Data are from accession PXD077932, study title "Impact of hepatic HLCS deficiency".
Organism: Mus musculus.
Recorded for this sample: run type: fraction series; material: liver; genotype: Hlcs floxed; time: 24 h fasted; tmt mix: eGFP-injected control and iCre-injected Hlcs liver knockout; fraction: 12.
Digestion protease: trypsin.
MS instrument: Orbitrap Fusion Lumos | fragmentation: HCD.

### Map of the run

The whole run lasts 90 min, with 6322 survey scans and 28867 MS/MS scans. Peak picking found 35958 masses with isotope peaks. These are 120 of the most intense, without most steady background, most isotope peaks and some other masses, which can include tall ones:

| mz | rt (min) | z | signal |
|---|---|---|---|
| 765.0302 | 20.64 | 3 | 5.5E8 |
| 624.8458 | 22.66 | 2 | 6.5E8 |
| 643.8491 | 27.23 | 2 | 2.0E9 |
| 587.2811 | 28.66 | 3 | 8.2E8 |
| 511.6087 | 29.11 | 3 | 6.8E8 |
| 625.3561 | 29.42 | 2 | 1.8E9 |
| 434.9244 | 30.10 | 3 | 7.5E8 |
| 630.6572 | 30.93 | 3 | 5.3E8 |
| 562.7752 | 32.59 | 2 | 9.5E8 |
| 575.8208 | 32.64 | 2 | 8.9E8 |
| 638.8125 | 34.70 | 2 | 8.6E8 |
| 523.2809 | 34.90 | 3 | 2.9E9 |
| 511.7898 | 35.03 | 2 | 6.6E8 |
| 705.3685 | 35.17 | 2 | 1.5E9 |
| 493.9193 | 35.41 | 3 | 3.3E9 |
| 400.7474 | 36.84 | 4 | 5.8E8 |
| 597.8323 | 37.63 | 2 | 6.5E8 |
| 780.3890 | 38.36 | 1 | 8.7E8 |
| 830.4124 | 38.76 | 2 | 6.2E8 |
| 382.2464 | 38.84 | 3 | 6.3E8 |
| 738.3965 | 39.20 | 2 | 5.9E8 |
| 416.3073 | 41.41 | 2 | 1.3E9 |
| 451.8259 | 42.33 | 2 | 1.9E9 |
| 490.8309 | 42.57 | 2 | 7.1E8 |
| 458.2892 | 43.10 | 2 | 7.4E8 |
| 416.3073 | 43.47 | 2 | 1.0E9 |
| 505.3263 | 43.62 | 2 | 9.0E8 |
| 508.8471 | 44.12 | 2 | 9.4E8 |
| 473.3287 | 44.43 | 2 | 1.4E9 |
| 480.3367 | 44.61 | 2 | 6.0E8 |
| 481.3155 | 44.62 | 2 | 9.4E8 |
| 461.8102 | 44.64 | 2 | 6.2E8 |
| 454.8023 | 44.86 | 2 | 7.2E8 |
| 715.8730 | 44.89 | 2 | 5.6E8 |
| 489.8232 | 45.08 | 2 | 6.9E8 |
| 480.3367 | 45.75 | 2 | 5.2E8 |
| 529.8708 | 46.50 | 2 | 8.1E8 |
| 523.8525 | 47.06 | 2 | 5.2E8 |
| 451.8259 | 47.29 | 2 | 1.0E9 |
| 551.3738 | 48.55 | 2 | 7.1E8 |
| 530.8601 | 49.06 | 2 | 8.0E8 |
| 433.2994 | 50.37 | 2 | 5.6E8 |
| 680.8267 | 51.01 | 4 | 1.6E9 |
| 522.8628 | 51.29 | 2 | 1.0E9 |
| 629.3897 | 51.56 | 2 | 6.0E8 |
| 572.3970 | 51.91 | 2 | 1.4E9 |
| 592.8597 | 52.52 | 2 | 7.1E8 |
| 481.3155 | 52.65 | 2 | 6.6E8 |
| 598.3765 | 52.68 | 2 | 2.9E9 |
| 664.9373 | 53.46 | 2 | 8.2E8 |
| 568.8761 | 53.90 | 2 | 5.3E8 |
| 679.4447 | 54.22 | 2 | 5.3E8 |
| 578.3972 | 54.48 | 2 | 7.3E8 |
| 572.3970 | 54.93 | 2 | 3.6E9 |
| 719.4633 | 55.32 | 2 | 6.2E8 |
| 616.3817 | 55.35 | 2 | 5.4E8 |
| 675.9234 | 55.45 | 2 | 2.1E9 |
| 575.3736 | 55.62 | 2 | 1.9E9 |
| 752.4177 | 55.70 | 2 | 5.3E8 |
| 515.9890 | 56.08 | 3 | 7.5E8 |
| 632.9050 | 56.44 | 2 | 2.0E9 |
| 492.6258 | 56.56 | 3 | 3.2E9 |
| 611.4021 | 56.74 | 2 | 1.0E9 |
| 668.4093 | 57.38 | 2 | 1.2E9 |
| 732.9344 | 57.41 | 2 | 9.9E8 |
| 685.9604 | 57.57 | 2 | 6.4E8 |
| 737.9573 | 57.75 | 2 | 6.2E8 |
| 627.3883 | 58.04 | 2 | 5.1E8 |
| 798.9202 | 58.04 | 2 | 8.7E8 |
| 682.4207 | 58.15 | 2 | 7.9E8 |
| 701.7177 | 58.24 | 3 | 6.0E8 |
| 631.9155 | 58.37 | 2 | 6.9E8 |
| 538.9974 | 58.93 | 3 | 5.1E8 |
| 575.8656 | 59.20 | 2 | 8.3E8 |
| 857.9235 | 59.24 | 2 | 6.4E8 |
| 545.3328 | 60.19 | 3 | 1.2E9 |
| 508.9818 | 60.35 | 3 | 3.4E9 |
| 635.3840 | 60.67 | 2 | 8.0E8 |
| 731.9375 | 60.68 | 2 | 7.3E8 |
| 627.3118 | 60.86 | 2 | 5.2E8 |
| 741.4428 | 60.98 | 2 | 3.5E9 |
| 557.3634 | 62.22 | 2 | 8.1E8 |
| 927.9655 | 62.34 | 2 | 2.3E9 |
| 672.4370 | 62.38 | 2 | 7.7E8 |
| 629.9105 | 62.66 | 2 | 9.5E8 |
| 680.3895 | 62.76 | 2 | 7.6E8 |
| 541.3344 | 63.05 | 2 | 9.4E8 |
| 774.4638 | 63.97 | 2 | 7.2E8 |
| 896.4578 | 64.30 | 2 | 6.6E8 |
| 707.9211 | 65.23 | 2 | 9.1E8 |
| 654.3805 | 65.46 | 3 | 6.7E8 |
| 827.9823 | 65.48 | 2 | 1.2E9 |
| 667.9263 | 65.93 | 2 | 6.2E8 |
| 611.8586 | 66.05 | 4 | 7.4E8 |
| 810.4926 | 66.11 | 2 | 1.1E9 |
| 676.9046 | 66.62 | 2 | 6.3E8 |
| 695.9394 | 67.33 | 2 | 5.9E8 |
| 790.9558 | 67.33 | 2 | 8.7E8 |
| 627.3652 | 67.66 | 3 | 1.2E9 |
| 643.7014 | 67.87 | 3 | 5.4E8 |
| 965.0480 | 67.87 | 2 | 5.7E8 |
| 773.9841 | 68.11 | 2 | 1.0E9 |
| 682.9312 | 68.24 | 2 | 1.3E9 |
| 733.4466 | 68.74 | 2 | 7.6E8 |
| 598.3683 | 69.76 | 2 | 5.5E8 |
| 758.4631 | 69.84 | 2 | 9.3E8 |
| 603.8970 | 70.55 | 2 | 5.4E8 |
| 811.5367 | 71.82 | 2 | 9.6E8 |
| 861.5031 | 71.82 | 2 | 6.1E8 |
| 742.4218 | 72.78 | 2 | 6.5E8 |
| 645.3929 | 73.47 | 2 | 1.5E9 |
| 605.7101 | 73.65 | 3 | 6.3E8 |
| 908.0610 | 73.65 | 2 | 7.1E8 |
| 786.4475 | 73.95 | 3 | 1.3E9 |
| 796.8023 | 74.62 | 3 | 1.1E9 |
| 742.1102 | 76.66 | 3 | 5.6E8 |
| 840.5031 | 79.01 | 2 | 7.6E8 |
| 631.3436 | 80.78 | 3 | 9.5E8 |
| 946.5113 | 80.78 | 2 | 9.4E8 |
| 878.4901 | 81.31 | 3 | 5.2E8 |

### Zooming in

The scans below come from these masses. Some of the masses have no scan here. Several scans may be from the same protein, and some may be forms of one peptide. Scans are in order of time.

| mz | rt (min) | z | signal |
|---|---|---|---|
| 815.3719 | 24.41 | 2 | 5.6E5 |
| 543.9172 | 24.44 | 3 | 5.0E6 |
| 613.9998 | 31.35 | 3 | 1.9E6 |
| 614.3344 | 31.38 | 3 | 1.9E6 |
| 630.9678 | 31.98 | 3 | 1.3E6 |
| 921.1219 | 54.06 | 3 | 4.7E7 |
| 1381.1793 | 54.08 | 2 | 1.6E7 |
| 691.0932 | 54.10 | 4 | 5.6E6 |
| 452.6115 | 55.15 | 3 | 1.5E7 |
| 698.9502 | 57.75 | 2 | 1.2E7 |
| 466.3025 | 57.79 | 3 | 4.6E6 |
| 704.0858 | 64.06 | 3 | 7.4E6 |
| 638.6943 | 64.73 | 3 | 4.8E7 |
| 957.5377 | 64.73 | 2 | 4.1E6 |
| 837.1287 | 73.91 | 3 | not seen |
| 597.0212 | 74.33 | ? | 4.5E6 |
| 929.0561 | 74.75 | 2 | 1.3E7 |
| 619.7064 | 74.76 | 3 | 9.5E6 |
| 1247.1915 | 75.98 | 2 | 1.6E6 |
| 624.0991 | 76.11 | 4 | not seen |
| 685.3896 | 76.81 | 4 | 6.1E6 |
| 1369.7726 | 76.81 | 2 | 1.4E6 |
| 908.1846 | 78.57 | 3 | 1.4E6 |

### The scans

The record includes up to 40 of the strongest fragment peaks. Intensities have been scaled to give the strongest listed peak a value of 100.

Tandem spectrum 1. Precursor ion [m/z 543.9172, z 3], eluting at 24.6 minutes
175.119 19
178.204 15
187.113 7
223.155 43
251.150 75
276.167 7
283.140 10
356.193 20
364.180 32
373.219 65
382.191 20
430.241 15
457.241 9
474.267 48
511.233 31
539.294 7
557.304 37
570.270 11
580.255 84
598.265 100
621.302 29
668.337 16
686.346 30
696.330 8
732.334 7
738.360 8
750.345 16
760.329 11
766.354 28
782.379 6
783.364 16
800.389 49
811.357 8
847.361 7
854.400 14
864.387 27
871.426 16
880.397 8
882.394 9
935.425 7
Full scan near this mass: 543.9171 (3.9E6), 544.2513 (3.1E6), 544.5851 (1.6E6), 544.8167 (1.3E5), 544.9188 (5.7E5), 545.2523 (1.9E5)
Peak assignments:
y1+ 175.119
y2+ 276.167
y3+ 373.219
y3++ 187.113
y4+ 474.267
y5+ 621.302
y6+ 750.345
y7+ 864.387
y8+ 935.425
b2+ 251.150
b3+ 382.191
b4+ 511.233
b5+ 598.265
b7+ 766.354
b8+ 880.397
y3-NH3+ 356.193
y4-NH3+ 457.241
y5-CH4SO+ 557.304
y6-CH4SO+ 686.346
y6-H2O+ 732.334
y7-CH4SO+ 800.389
y7-NH3+ 847.361
y8-CH4SO+ 871.426
b3-H2O+ 364.180
b5-H2O+ 580.255
a2+ 223.155
a5+ 570.270
a7+ 738.360
int PAN 283.140
Top hit: HLMESPANEM[Oxidation]TPTR (confident)
From: Cytosol aminopeptidase (Lap3, Q9CPY7)

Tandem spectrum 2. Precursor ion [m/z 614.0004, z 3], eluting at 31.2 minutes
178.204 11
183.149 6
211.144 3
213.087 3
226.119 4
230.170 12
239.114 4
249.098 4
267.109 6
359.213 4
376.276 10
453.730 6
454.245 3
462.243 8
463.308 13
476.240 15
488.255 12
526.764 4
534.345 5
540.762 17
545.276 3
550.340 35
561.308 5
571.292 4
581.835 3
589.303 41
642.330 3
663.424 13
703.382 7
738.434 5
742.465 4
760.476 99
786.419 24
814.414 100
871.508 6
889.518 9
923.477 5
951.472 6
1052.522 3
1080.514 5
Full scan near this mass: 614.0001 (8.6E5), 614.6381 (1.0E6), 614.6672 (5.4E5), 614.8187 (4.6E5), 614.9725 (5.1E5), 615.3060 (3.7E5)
Peak assignments:
y1+ 376.276
y2+ 463.308
y3+ 550.340
y4+ 663.424
y5+ 760.476
y6+ 889.518
b1+ 359.213
b2+ 488.255
b3+ 589.303
b5+ 814.414
b6+ 951.472
b6++ 476.240
b7+ 1080.514
b7++ 540.762
y5-H2O+ 742.465
y6-H2O+ 871.508
b3-H2O+ 571.292
a3+ 561.308
a5+ 786.419
a6+ 923.477
a7+ 1052.522
int PL-CO 183.149
int PL 211.144
int PQ 226.119
int HE-CO 239.114
int HE-H2O 249.098
int HE 267.109
tag ion 230.170
Top hit: [TMT6plex]-EETPQHEPLSSK[TMT6plex] (confident)
From: tRNA-splicing endonuclease subunit Sen2 (Tsen2, Q6P7W5)

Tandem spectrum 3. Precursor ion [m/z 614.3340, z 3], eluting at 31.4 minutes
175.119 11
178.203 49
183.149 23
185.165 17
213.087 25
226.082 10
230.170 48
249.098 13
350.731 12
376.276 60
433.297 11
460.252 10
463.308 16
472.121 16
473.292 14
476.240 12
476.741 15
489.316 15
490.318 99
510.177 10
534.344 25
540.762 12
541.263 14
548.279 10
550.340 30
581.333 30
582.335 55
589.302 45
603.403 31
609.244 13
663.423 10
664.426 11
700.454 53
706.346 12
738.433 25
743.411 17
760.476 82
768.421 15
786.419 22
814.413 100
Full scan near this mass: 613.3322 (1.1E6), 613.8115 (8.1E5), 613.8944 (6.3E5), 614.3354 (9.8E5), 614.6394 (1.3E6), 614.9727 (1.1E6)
Peak assignments:
y1+ 376.276
y2+ 463.308
y3+ 550.340
y4+ 663.423
y5+ 760.476
b3+ 589.302
b5+ 814.413
b6++ 476.240
b7++ 540.762
a5+ 786.419
tag ion 230.170
b6++ isotope 476.741
b7++ isotope 541.263
y4+ isotope 664.426
Top hit: [TMT6plex]-EETPQHEPLSSK[TMT6plex] at M+1 (confident)
From: tRNA-splicing endonuclease subunit Sen2 (Tsen2, Q6P7W5)

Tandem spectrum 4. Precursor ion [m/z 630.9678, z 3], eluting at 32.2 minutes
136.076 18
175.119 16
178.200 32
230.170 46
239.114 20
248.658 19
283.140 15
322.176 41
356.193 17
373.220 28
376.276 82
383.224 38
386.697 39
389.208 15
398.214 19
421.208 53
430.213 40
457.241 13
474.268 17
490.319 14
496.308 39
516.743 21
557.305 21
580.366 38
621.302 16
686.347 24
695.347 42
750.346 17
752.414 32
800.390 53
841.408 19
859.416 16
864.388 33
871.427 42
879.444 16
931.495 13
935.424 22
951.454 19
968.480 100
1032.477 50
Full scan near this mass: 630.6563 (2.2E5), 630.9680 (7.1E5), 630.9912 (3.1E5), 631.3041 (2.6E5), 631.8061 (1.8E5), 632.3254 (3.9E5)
Compared with scan 1, this peptide measures about 261.15 Da heavier. The peaks in common include scan 1's y1+, y3+, y4+, y5+, y6+, y7+ and y8+. Shifted by that mass: that scan's b5+ to 859.416.
Peak assignments:
y1+ 175.119
y3+ 373.220
y4+ 474.268
y5+ 621.302
y6+ 750.346
y7+ 864.388
y8+ 935.424
y9+ 1032.477
y9++ 516.743
b3++ 322.176
b4++ 386.697
b5+ 859.416
b5++ 430.213
y3-NH3+ 356.193
y4-NH3+ 457.241
y5-CH4SO+ 557.305
y6-CH4SO+ 686.347
y7-CH4SO+ 800.390
y8-CH4SO+ 871.427
y9-CH4SO+ 968.480
b5-H2O+ 841.408
b5-H2O++ 421.208
int PAN 283.140
tag ion 230.170
Top hit: [TMT6plex]-HLM[Dioxidation]ESPANEM[Oxidation]TPTR (probable)
From: Cytosol aminopeptidase (Lap3, Q9CPY7)

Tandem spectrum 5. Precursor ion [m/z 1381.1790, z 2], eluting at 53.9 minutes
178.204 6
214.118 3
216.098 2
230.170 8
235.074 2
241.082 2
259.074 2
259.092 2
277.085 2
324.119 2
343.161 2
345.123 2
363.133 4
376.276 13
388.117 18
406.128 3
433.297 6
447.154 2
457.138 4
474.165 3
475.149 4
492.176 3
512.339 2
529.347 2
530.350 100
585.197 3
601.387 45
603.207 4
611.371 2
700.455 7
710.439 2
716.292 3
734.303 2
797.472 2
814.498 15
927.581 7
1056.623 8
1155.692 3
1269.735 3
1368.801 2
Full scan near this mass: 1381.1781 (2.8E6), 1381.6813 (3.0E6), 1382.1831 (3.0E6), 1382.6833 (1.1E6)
Peak assignments:
y1+ 376.276
y2+ 433.297
y3+ 530.350
y4+ 601.387
y5+ 700.455
y6+ 814.498
y7+ 927.581
y8+ 1056.623
y9+ 1155.692
y10+ 1269.735
y11+ 1368.801
b2+ 259.092
b3+ 406.128
b6+ 734.303
y3-H2O+ 512.339
y6-NH3+ 797.472
b2-H2O+ 241.082
b3-H2O+ 388.117
b4-H2O+ 475.149
b5-H2O+ 603.207
b6-H2O+ 716.292
int VN 214.118
int SQ 216.098
int M[Oxidation]S 235.074
int EM[Oxidation]-H2O 259.074
int EM[Oxidation] 277.085
int NVE 343.161
int M[Oxidation]SQ-H2O 345.123
int M[Oxidation]SQ 363.133
int EM[Oxidation]SQ 492.176
tag ion 230.170
Top hit: EEM[Oxidation]SQLTGQNSGDVNVEINVAPGK[TMT6plex] (confident)
From: Keratin, type I cytoskeletal 9 (KRT9, P35527, Homo sapiens) (or a close relative), a common contaminant

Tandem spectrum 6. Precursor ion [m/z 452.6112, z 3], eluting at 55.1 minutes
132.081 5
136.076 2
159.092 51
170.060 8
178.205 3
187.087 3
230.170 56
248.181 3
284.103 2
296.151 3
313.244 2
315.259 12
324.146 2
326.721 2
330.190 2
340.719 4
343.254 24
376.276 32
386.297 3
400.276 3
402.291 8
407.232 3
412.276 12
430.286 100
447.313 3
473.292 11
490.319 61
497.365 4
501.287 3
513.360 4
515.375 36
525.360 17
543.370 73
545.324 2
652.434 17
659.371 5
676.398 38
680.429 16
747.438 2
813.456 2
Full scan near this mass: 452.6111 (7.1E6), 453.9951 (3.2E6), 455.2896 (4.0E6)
Peak assignments:
y1+ 376.276
y2+ 490.319
y3+ 676.398
y4+ 813.456
y4++ 407.232
b1+ 343.254
b2+ 430.286
b3+ 543.370
b4+ 680.429
b4++ 340.719
y2-NH3+ 473.292
y3-NH3+ 659.371
y3-NH3++ 330.190
b2-H2O+ 412.276
b3-H2O+ 525.360
a1+ 315.259
a2+ 402.291
a3+ 515.375
a4+ 652.434
int HW-CO 296.151
int HW 324.146
immonium W 159.092
tag ion 230.170
Top hit: [TMT6plex]-ISLHWNK[TMT6plex] (confident)
From: Zinc-alpha-2-glycoprotein (Azgp1, Q64726)

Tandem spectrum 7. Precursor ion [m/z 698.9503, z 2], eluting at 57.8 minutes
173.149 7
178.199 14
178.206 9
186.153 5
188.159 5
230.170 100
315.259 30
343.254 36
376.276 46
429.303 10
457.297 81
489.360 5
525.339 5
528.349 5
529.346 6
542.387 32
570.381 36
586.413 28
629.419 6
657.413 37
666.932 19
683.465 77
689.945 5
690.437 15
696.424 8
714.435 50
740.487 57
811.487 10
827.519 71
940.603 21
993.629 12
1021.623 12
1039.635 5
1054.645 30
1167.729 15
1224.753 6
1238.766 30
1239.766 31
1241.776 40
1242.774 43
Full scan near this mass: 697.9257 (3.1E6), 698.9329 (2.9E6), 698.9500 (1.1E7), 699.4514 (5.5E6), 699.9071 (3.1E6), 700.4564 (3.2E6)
Peak assignments:
y1+ 376.276
y2+ 489.360
y3+ 586.413
y4+ 683.465
y5+ 740.487
y6+ 827.519
y7+ 940.603
y8+ 1054.645
b1+ 343.254
b2+ 457.297
b3+ 570.381
b4+ 657.413
b5+ 714.435
b6+ 811.487
b8+ 1021.623
b5-H2O+ 696.424
a1+ 315.259
a2+ 429.303
a3+ 542.387
a4+ 629.419
a8+ 993.629
precursor-H2O++ 689.945
precursor-NH3++ 690.437
tag ion 230.170
Top hit: [TMT6plex]-LNISGPPLK[TMT6plex] (confident)
From: Cytosol aminopeptidase (Lap3, Q9CPY7)

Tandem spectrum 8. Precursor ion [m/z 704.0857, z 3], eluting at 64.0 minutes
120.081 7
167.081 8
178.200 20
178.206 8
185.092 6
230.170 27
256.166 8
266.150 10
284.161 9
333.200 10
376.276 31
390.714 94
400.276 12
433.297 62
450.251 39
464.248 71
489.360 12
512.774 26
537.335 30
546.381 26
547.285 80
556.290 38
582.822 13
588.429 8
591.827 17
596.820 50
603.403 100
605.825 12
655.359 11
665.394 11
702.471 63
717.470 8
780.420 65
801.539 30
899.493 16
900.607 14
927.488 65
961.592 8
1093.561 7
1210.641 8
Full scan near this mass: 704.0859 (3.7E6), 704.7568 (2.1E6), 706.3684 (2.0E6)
Peak assignments:
y1+ 376.276
y2+ 433.297
y3+ 546.381
y4+ 603.403
y5+ 702.471
y6+ 801.539
y7+ 900.607
b2+ 400.276
b3+ 537.335
b4+ 665.394
b4++ 333.200
b5+ 780.420
b5++ 390.714
b6+ 927.488
b6++ 464.248
b7++ 512.774
b8++ 556.290
b9+ 1210.641
b9++ 605.825
b10++ 655.359
b8-H2O+ 1093.561
b8-H2O++ 547.285
b9-H2O++ 596.820
a6+ 899.493
int PS-H2O 167.081
int PS 185.092
int VVG 256.166
int PSV-H2O 266.150
int PSV 284.161
immonium F 120.081
tag ion 230.170
Top hit: [TMT6plex]-GLHQDFPSVVVVGLGK[TMT6plex] (confident)
From: Cytosol aminopeptidase (Lap3, Q9CPY7)

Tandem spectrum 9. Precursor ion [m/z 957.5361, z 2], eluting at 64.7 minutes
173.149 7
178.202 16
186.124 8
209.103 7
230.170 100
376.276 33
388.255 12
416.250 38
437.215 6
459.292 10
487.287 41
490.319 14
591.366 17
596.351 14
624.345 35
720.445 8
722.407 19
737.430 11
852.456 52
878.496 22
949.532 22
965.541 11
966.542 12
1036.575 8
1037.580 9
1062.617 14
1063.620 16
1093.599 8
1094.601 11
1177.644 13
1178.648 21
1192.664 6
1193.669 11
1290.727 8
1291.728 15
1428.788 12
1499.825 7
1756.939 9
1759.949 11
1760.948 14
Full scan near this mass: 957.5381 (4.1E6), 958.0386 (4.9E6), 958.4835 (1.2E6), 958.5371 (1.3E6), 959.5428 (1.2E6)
Peak assignments:
y1+ 376.276
y2+ 490.319
y3+ 591.366
y4+ 722.407
y6+ 878.496
y7+ 949.532
y8+ 1062.617
y9+ 1177.644
y10+ 1290.727
b1+ 416.250
b2+ 487.287
b3+ 624.345
b4+ 737.430
b5+ 852.456
b6+ 965.541
b7+ 1036.575
b8+ 1093.599
b9+ 1192.664
a1+ 388.255
a2+ 459.292
a3+ 596.351
int AH 209.103
int AHLD 437.215
tag ion 230.170
b6+ isotope 966.542
b7+ isotope 1037.580
y8+ isotope 1063.620
b8+ isotope 1094.601
Top hit: [TMT6plex]-WAHLDIAGVMTNK[TMT6plex] (confident)
From: Cytosol aminopeptidase (Lap3, Q9CPY7)

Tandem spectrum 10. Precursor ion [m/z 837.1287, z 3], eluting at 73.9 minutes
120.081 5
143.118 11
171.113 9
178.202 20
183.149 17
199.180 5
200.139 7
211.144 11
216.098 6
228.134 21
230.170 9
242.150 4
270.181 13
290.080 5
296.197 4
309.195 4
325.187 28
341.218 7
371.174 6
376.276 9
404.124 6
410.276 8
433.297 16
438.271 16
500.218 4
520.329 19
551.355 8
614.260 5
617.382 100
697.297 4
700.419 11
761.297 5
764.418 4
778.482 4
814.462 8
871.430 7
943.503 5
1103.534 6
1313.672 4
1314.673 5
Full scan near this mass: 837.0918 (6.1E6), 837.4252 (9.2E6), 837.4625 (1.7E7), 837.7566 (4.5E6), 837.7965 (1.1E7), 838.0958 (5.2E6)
Peak assignments:
y1+ 376.276
y2+ 433.297
y3+ 520.329
y4+ 617.382
y4++ 309.195
y5+ 764.418
b2+ 228.134
b3+ 341.218
b4+ 438.271
b5+ 551.355
b7+ 778.482
y5-CH4SO+ 700.419
y6-CH4SO+ 814.462
y7-CH4SO+ 943.503
y8-CH4SO+ 1103.534
y10-CH4SO+ 1313.672
a2+ 200.139
a4+ 410.276
int IG-CO 143.118
int IG 171.113
int LP-CO 183.149
int LP 211.144
int GLA 242.150
int C[Carbamidomethyl]E 290.080
int NLP 325.187
int PLC[Carbamidomethyl] 371.174
int C[Carbamidomethyl]EN 404.124
int PLC[Carbamidomethyl]E 500.218
int PLC[Carbamidomethyl]EN 614.260
int PLC[Carbamidomethyl]ENM[Oxidation] 761.297
tag ion 230.170
y10-CH4SO+ isotope 1314.673
Top hit: LNLPINIIGLAPLC[Carbamidomethyl]ENM[Oxidation]PSGK[TMT6plex] (confident)
From: Cytosol aminopeptidase (Lap3, Q9CPY7)

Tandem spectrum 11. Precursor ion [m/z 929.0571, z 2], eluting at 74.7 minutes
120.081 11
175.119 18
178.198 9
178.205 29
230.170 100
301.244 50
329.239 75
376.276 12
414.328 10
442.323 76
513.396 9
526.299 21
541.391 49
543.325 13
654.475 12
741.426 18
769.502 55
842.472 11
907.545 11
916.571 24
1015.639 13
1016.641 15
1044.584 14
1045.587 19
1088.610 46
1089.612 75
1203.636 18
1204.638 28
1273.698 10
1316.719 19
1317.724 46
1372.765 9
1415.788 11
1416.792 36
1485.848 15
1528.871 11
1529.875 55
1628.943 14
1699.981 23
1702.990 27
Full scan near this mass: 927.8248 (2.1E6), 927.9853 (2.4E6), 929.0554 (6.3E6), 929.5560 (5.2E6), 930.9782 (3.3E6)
Peak assignments:
y1+ 175.119
y5+ 543.325
y7+ 741.426
y8+ 842.472
y10+ 1088.610
y11+ 1203.636
y12+ 1316.719
y13+ 1415.788
y14+ 1528.871
b1+ 329.239
b2+ 442.323
b3+ 541.391
b4+ 654.475
b5+ 769.502
b6+ 916.571
b7+ 1015.639
y5-NH3+ 526.299
a1+ 301.244
a2+ 414.328
a3+ 513.396
immonium F 120.081
tag ion 230.170
b7+ isotope 1016.641
Top hit: [TMT6plex]-VLVLDFVTPTPLGTR (confident)
From: Thioredoxin reductase 1, cytoplasmic (Txnrd1, Q9JMH6)

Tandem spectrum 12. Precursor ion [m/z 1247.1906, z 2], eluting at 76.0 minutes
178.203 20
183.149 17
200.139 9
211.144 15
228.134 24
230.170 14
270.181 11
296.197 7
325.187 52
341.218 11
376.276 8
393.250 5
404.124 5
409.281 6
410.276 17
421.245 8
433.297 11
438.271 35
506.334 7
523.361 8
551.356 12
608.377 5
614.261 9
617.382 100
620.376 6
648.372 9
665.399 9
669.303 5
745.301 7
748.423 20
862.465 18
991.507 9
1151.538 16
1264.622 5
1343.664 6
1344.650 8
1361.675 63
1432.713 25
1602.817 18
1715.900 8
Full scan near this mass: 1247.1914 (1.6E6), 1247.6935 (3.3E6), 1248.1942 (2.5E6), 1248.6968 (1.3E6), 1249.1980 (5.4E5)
Against scan 10, the neutral mass is about 16.00 Da lighter. Shared peaks include scan 10's b2+, b3+, b4+, b5+, y1+, y2+ and y4+. Moved by the same mass: that scan's y5+ to 748.423.
Peak assignments:
y1+ 376.276
y2+ 433.297
y4+ 617.382
y5+ 748.423
y6+ 862.465
y7+ 991.507
y8+ 1151.538
y9+ 1264.622
y10+ 1361.675
y11+ 1432.713
y13+ 1602.817
y14+ 1715.900
b2+ 228.134
b3+ 341.218
b4+ 438.271
b5+ 551.356
b6+ 665.399
y10-H2O+ 1343.664
y10-NH3+ 1344.650
b4-NH3+ 421.245
b6-NH3+ 648.372
a2+ 200.139
a4+ 410.276
a5+ 523.361
int LP-CO 183.149
int LP 211.144
int NLP 325.187
int C[Carbamidomethyl]EN 404.124
int PINIIG 608.377
int PLC[Carbamidomethyl]EN 614.261
int PLC[Carbamidomethyl]ENM 745.301
tag ion 230.170
Top hit: LNLPINIIGLAPLC[Carbamidomethyl]ENMPSGK[TMT6plex] (confident)
From: Cytosol aminopeptidase (Lap3, Q9CPY7)

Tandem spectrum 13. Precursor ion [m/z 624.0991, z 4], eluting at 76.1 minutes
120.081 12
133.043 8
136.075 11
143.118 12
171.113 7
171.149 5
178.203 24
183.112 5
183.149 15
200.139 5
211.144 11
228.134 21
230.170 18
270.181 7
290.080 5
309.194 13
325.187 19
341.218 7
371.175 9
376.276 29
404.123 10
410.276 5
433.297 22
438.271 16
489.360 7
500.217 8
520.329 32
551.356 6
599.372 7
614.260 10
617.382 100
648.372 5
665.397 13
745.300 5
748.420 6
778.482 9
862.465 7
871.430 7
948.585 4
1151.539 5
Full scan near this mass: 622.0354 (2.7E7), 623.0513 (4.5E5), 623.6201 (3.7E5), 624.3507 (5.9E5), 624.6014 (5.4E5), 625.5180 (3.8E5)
Same neutral mass as scan 12, in a different charge state and at about the same time. Shared peaks include that scan's b5+, b6+, y1+, y2+, y4+, y5+, y6+ and y8+.
Peak assignments:
y1+ 376.276
y2+ 433.297
y3+ 520.329
y4+ 617.382
y4++ 309.194
y5+ 748.420
y6+ 862.465
y8+ 1151.539
b2+ 228.134
b3+ 341.218
b4+ 438.271
b5+ 551.356
b6+ 665.397
b7+ 778.482
b9+ 948.585
y4-H2O+ 599.372
b6-NH3+ 648.372
a2+ 200.139
a4+ 410.276
int IG-CO 143.118
int IG 171.113
int LP-CO 183.149
int LP 211.144
int C[Carbamidomethyl]E 290.080
int NLP 325.187
int PLC[Carbamidomethyl] 371.175
int C[Carbamidomethyl]EN 404.123
int PLC[Carbamidomethyl]E 500.217
int PLC[Carbamidomethyl]EN 614.260
int PLC[Carbamidomethyl]ENM 745.300
immonium C(cam) 133.043
tag ion 230.170
Top hit: LNLPINIIGLAPLC[Carbamidomethyl]ENMPSGK[TMT6plex] (confident)
From: Cytosol aminopeptidase (Lap3, Q9CPY7)

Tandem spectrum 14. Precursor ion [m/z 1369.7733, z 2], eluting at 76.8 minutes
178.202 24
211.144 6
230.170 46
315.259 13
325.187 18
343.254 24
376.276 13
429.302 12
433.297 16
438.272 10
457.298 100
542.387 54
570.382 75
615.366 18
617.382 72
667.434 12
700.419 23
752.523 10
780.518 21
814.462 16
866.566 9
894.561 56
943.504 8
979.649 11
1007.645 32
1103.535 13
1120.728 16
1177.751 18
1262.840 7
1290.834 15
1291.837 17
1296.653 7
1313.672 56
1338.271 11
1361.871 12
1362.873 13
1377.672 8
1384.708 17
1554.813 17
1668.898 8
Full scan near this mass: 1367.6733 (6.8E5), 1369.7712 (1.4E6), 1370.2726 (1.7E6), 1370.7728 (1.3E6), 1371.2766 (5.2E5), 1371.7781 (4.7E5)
Relative to scan 10, the neutral mass is about 229.17 Da heavier. Recurring here: scan 10's y1+, y2+ and y4+. Shifted by that mass: that scan's b2+ to 457.298, b3+ to 570.382, b4+ to 667.434, b5+ to 780.518, b7+ to 1007.645.
Peak assignments:
y1+ 376.276
y2+ 433.297
y4+ 617.382
y10+ 1377.672
b1+ 343.254
b2+ 457.298
b3+ 570.382
b4+ 667.434
b5+ 780.518
b6+ 894.561
b7+ 1007.645
b8+ 1120.728
b9+ 1177.751
b10+ 1290.834
b11+ 1361.871
y5-CH4SO+ 700.419
y6-CH4SO+ 814.462
y7-CH4SO+ 943.504
y8-CH4SO+ 1103.535
y10-CH4SO+ 1313.672
y11-CH4SO+ 1384.708
y13-CH4SO+ 1554.813
a1+ 315.259
a2+ 429.302
a3+ 542.387
a5+ 752.523
a6+ 866.566
a7+ 979.649
a10+ 1262.840
int LP 211.144
int NLP 325.187
int NLPI 438.272
tag ion 230.170
b10+ isotope 1291.837
b11+ isotope 1362.873
Top hit: [TMT6plex]-LNLPINIIGLAPLC[Carbamidomethyl]ENM[Oxidation]PSGK[TMT6plex] (confident)
From: Cytosol aminopeptidase (Lap3, Q9CPY7)

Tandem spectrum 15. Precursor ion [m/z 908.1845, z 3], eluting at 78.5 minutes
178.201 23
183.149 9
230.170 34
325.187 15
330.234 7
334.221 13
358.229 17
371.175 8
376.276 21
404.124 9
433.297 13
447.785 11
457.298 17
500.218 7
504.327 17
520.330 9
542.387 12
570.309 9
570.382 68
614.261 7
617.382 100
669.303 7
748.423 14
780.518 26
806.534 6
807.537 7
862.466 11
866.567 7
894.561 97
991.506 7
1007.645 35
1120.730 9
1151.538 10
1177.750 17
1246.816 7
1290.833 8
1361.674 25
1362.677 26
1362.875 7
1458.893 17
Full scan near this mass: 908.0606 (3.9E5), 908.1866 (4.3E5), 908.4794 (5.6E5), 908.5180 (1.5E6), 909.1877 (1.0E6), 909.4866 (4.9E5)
Relative to scan 13, the neutral mass is about 229.16 Da heavier. Recurring here: scan 13's y1+, y2+, y3+, y4+, y5+, y6+ and y8+. Shifted by that mass: scan 13's b2+ to 457.298, b3+ to 570.382, b5+ to 780.518, b6+ to 894.561, b7+ to 1007.645.
Peak assignments:
y1+ 376.276
y2+ 433.297
y3+ 520.330
y4+ 617.382
y5+ 748.423
y6+ 862.466
y7+ 991.506
y8+ 1151.538
y10+ 1361.674
b2+ 457.298
b3+ 570.382
b5+ 780.518
b6+ 894.561
b7+ 1007.645
b8+ 1120.730
b9+ 1177.750
b10+ 1290.833
a3+ 542.387
a6+ 866.567
int NLP 325.187
int PLC[Carbamidomethyl] 371.175
int C[Carbamidomethyl]EN 404.124
int PLC[Carbamidomethyl]E 500.218
int PLC[Carbamidomethyl]EN 614.261
tag ion 230.170
y10+ isotope 1362.677
Top hit: [TMT6plex]-LNLPINIIGLAPLC[Carbamidomethyl]ENMPSGK[TMT6plex] (confident)
From: Cytosol aminopeptidase (Lap3, Q9CPY7)

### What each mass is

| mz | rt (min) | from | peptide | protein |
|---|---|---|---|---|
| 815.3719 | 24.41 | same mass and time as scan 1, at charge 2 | HLMESPANEM[Oxidation]TPTR | Lap3 |
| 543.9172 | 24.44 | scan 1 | HLMESPANEM[Oxidation]TPTR | Lap3 |
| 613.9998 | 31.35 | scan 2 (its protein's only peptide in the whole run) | [TMT6plex]-EETPQHEPLSSK[TMT6plex] | Tsen2 (rests on one peptide) |
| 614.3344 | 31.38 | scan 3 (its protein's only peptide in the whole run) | [TMT6plex]-EETPQHEPLSSK[TMT6plex] at M+1 | Tsen2 (rests on one peptide) |
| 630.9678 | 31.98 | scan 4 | [TMT6plex]-HLM[Dioxidation]ESPANEM[Oxidation]TPTR | Lap3 |
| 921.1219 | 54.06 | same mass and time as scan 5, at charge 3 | EEM[Oxidation]SQLTGQNSGDVNVEINVAPGK[TMT6plex] | KRT9 of Homo sapiens (or a close relative), a contaminant |
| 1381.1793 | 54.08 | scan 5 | EEM[Oxidation]SQLTGQNSGDVNVEINVAPGK[TMT6plex] | KRT9 of Homo sapiens (or a close relative), a contaminant |
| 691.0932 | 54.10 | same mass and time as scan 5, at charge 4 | EEM[Oxidation]SQLTGQNSGDVNVEINVAPGK[TMT6plex] | KRT9 of Homo sapiens (or a close relative), a contaminant |
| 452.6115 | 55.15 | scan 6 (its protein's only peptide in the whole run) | [TMT6plex]-ISLHWNK[TMT6plex] | Azgp1 (rests on one peptide) |
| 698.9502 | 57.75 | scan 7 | [TMT6plex]-LNISGPPLK[TMT6plex] | Lap3 |
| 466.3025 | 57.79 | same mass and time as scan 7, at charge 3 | [TMT6plex]-LNISGPPLK[TMT6plex] | Lap3 |
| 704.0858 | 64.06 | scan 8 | [TMT6plex]-GLHQDFPSVVVVGLGK[TMT6plex] | Lap3 |
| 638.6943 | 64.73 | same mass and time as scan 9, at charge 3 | [TMT6plex]-WAHLDIAGVMTNK[TMT6plex] | Lap3 |
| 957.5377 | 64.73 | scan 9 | [TMT6plex]-WAHLDIAGVMTNK[TMT6plex] | Lap3 |
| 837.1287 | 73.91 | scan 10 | LNLPINIIGLAPLC[Carbamidomethyl]ENM[Oxidation]PSGK[TMT6plex] | Lap3 |
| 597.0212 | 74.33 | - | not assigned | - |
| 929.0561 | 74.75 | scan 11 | [TMT6plex]-VLVLDFVTPTPLGTR | Txnrd1 |
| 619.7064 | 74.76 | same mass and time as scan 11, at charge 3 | [TMT6plex]-VLVLDFVTPTPLGTR | Txnrd1 |
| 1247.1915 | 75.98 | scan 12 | LNLPINIIGLAPLC[Carbamidomethyl]ENMPSGK[TMT6plex] | Lap3 |
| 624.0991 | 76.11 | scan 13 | LNLPINIIGLAPLC[Carbamidomethyl]ENMPSGK[TMT6plex] | Lap3 |
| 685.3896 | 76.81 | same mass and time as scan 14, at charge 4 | [TMT6plex]-LNLPINIIGLAPLC[Carbamidomethyl]ENM[Oxidation]PSGK[TMT6plex] | Lap3 |
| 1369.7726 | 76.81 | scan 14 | [TMT6plex]-LNLPINIIGLAPLC[Carbamidomethyl]ENM[Oxidation]PSGK[TMT6plex] | Lap3 |
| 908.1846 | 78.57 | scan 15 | [TMT6plex]-LNLPINIIGLAPLC[Carbamidomethyl]ENMPSGK[TMT6plex] | Lap3 |

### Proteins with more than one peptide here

- Scans 1, 4, 7, 8, 9, 10, 12, 13, 14 and 15: 5 peptides of Cytosol aminopeptidase (Lap3, Q9CPY7). These scans cover residues 71-79, 88-103, 201-214, 322-342 and 477-489 of its 519 residues.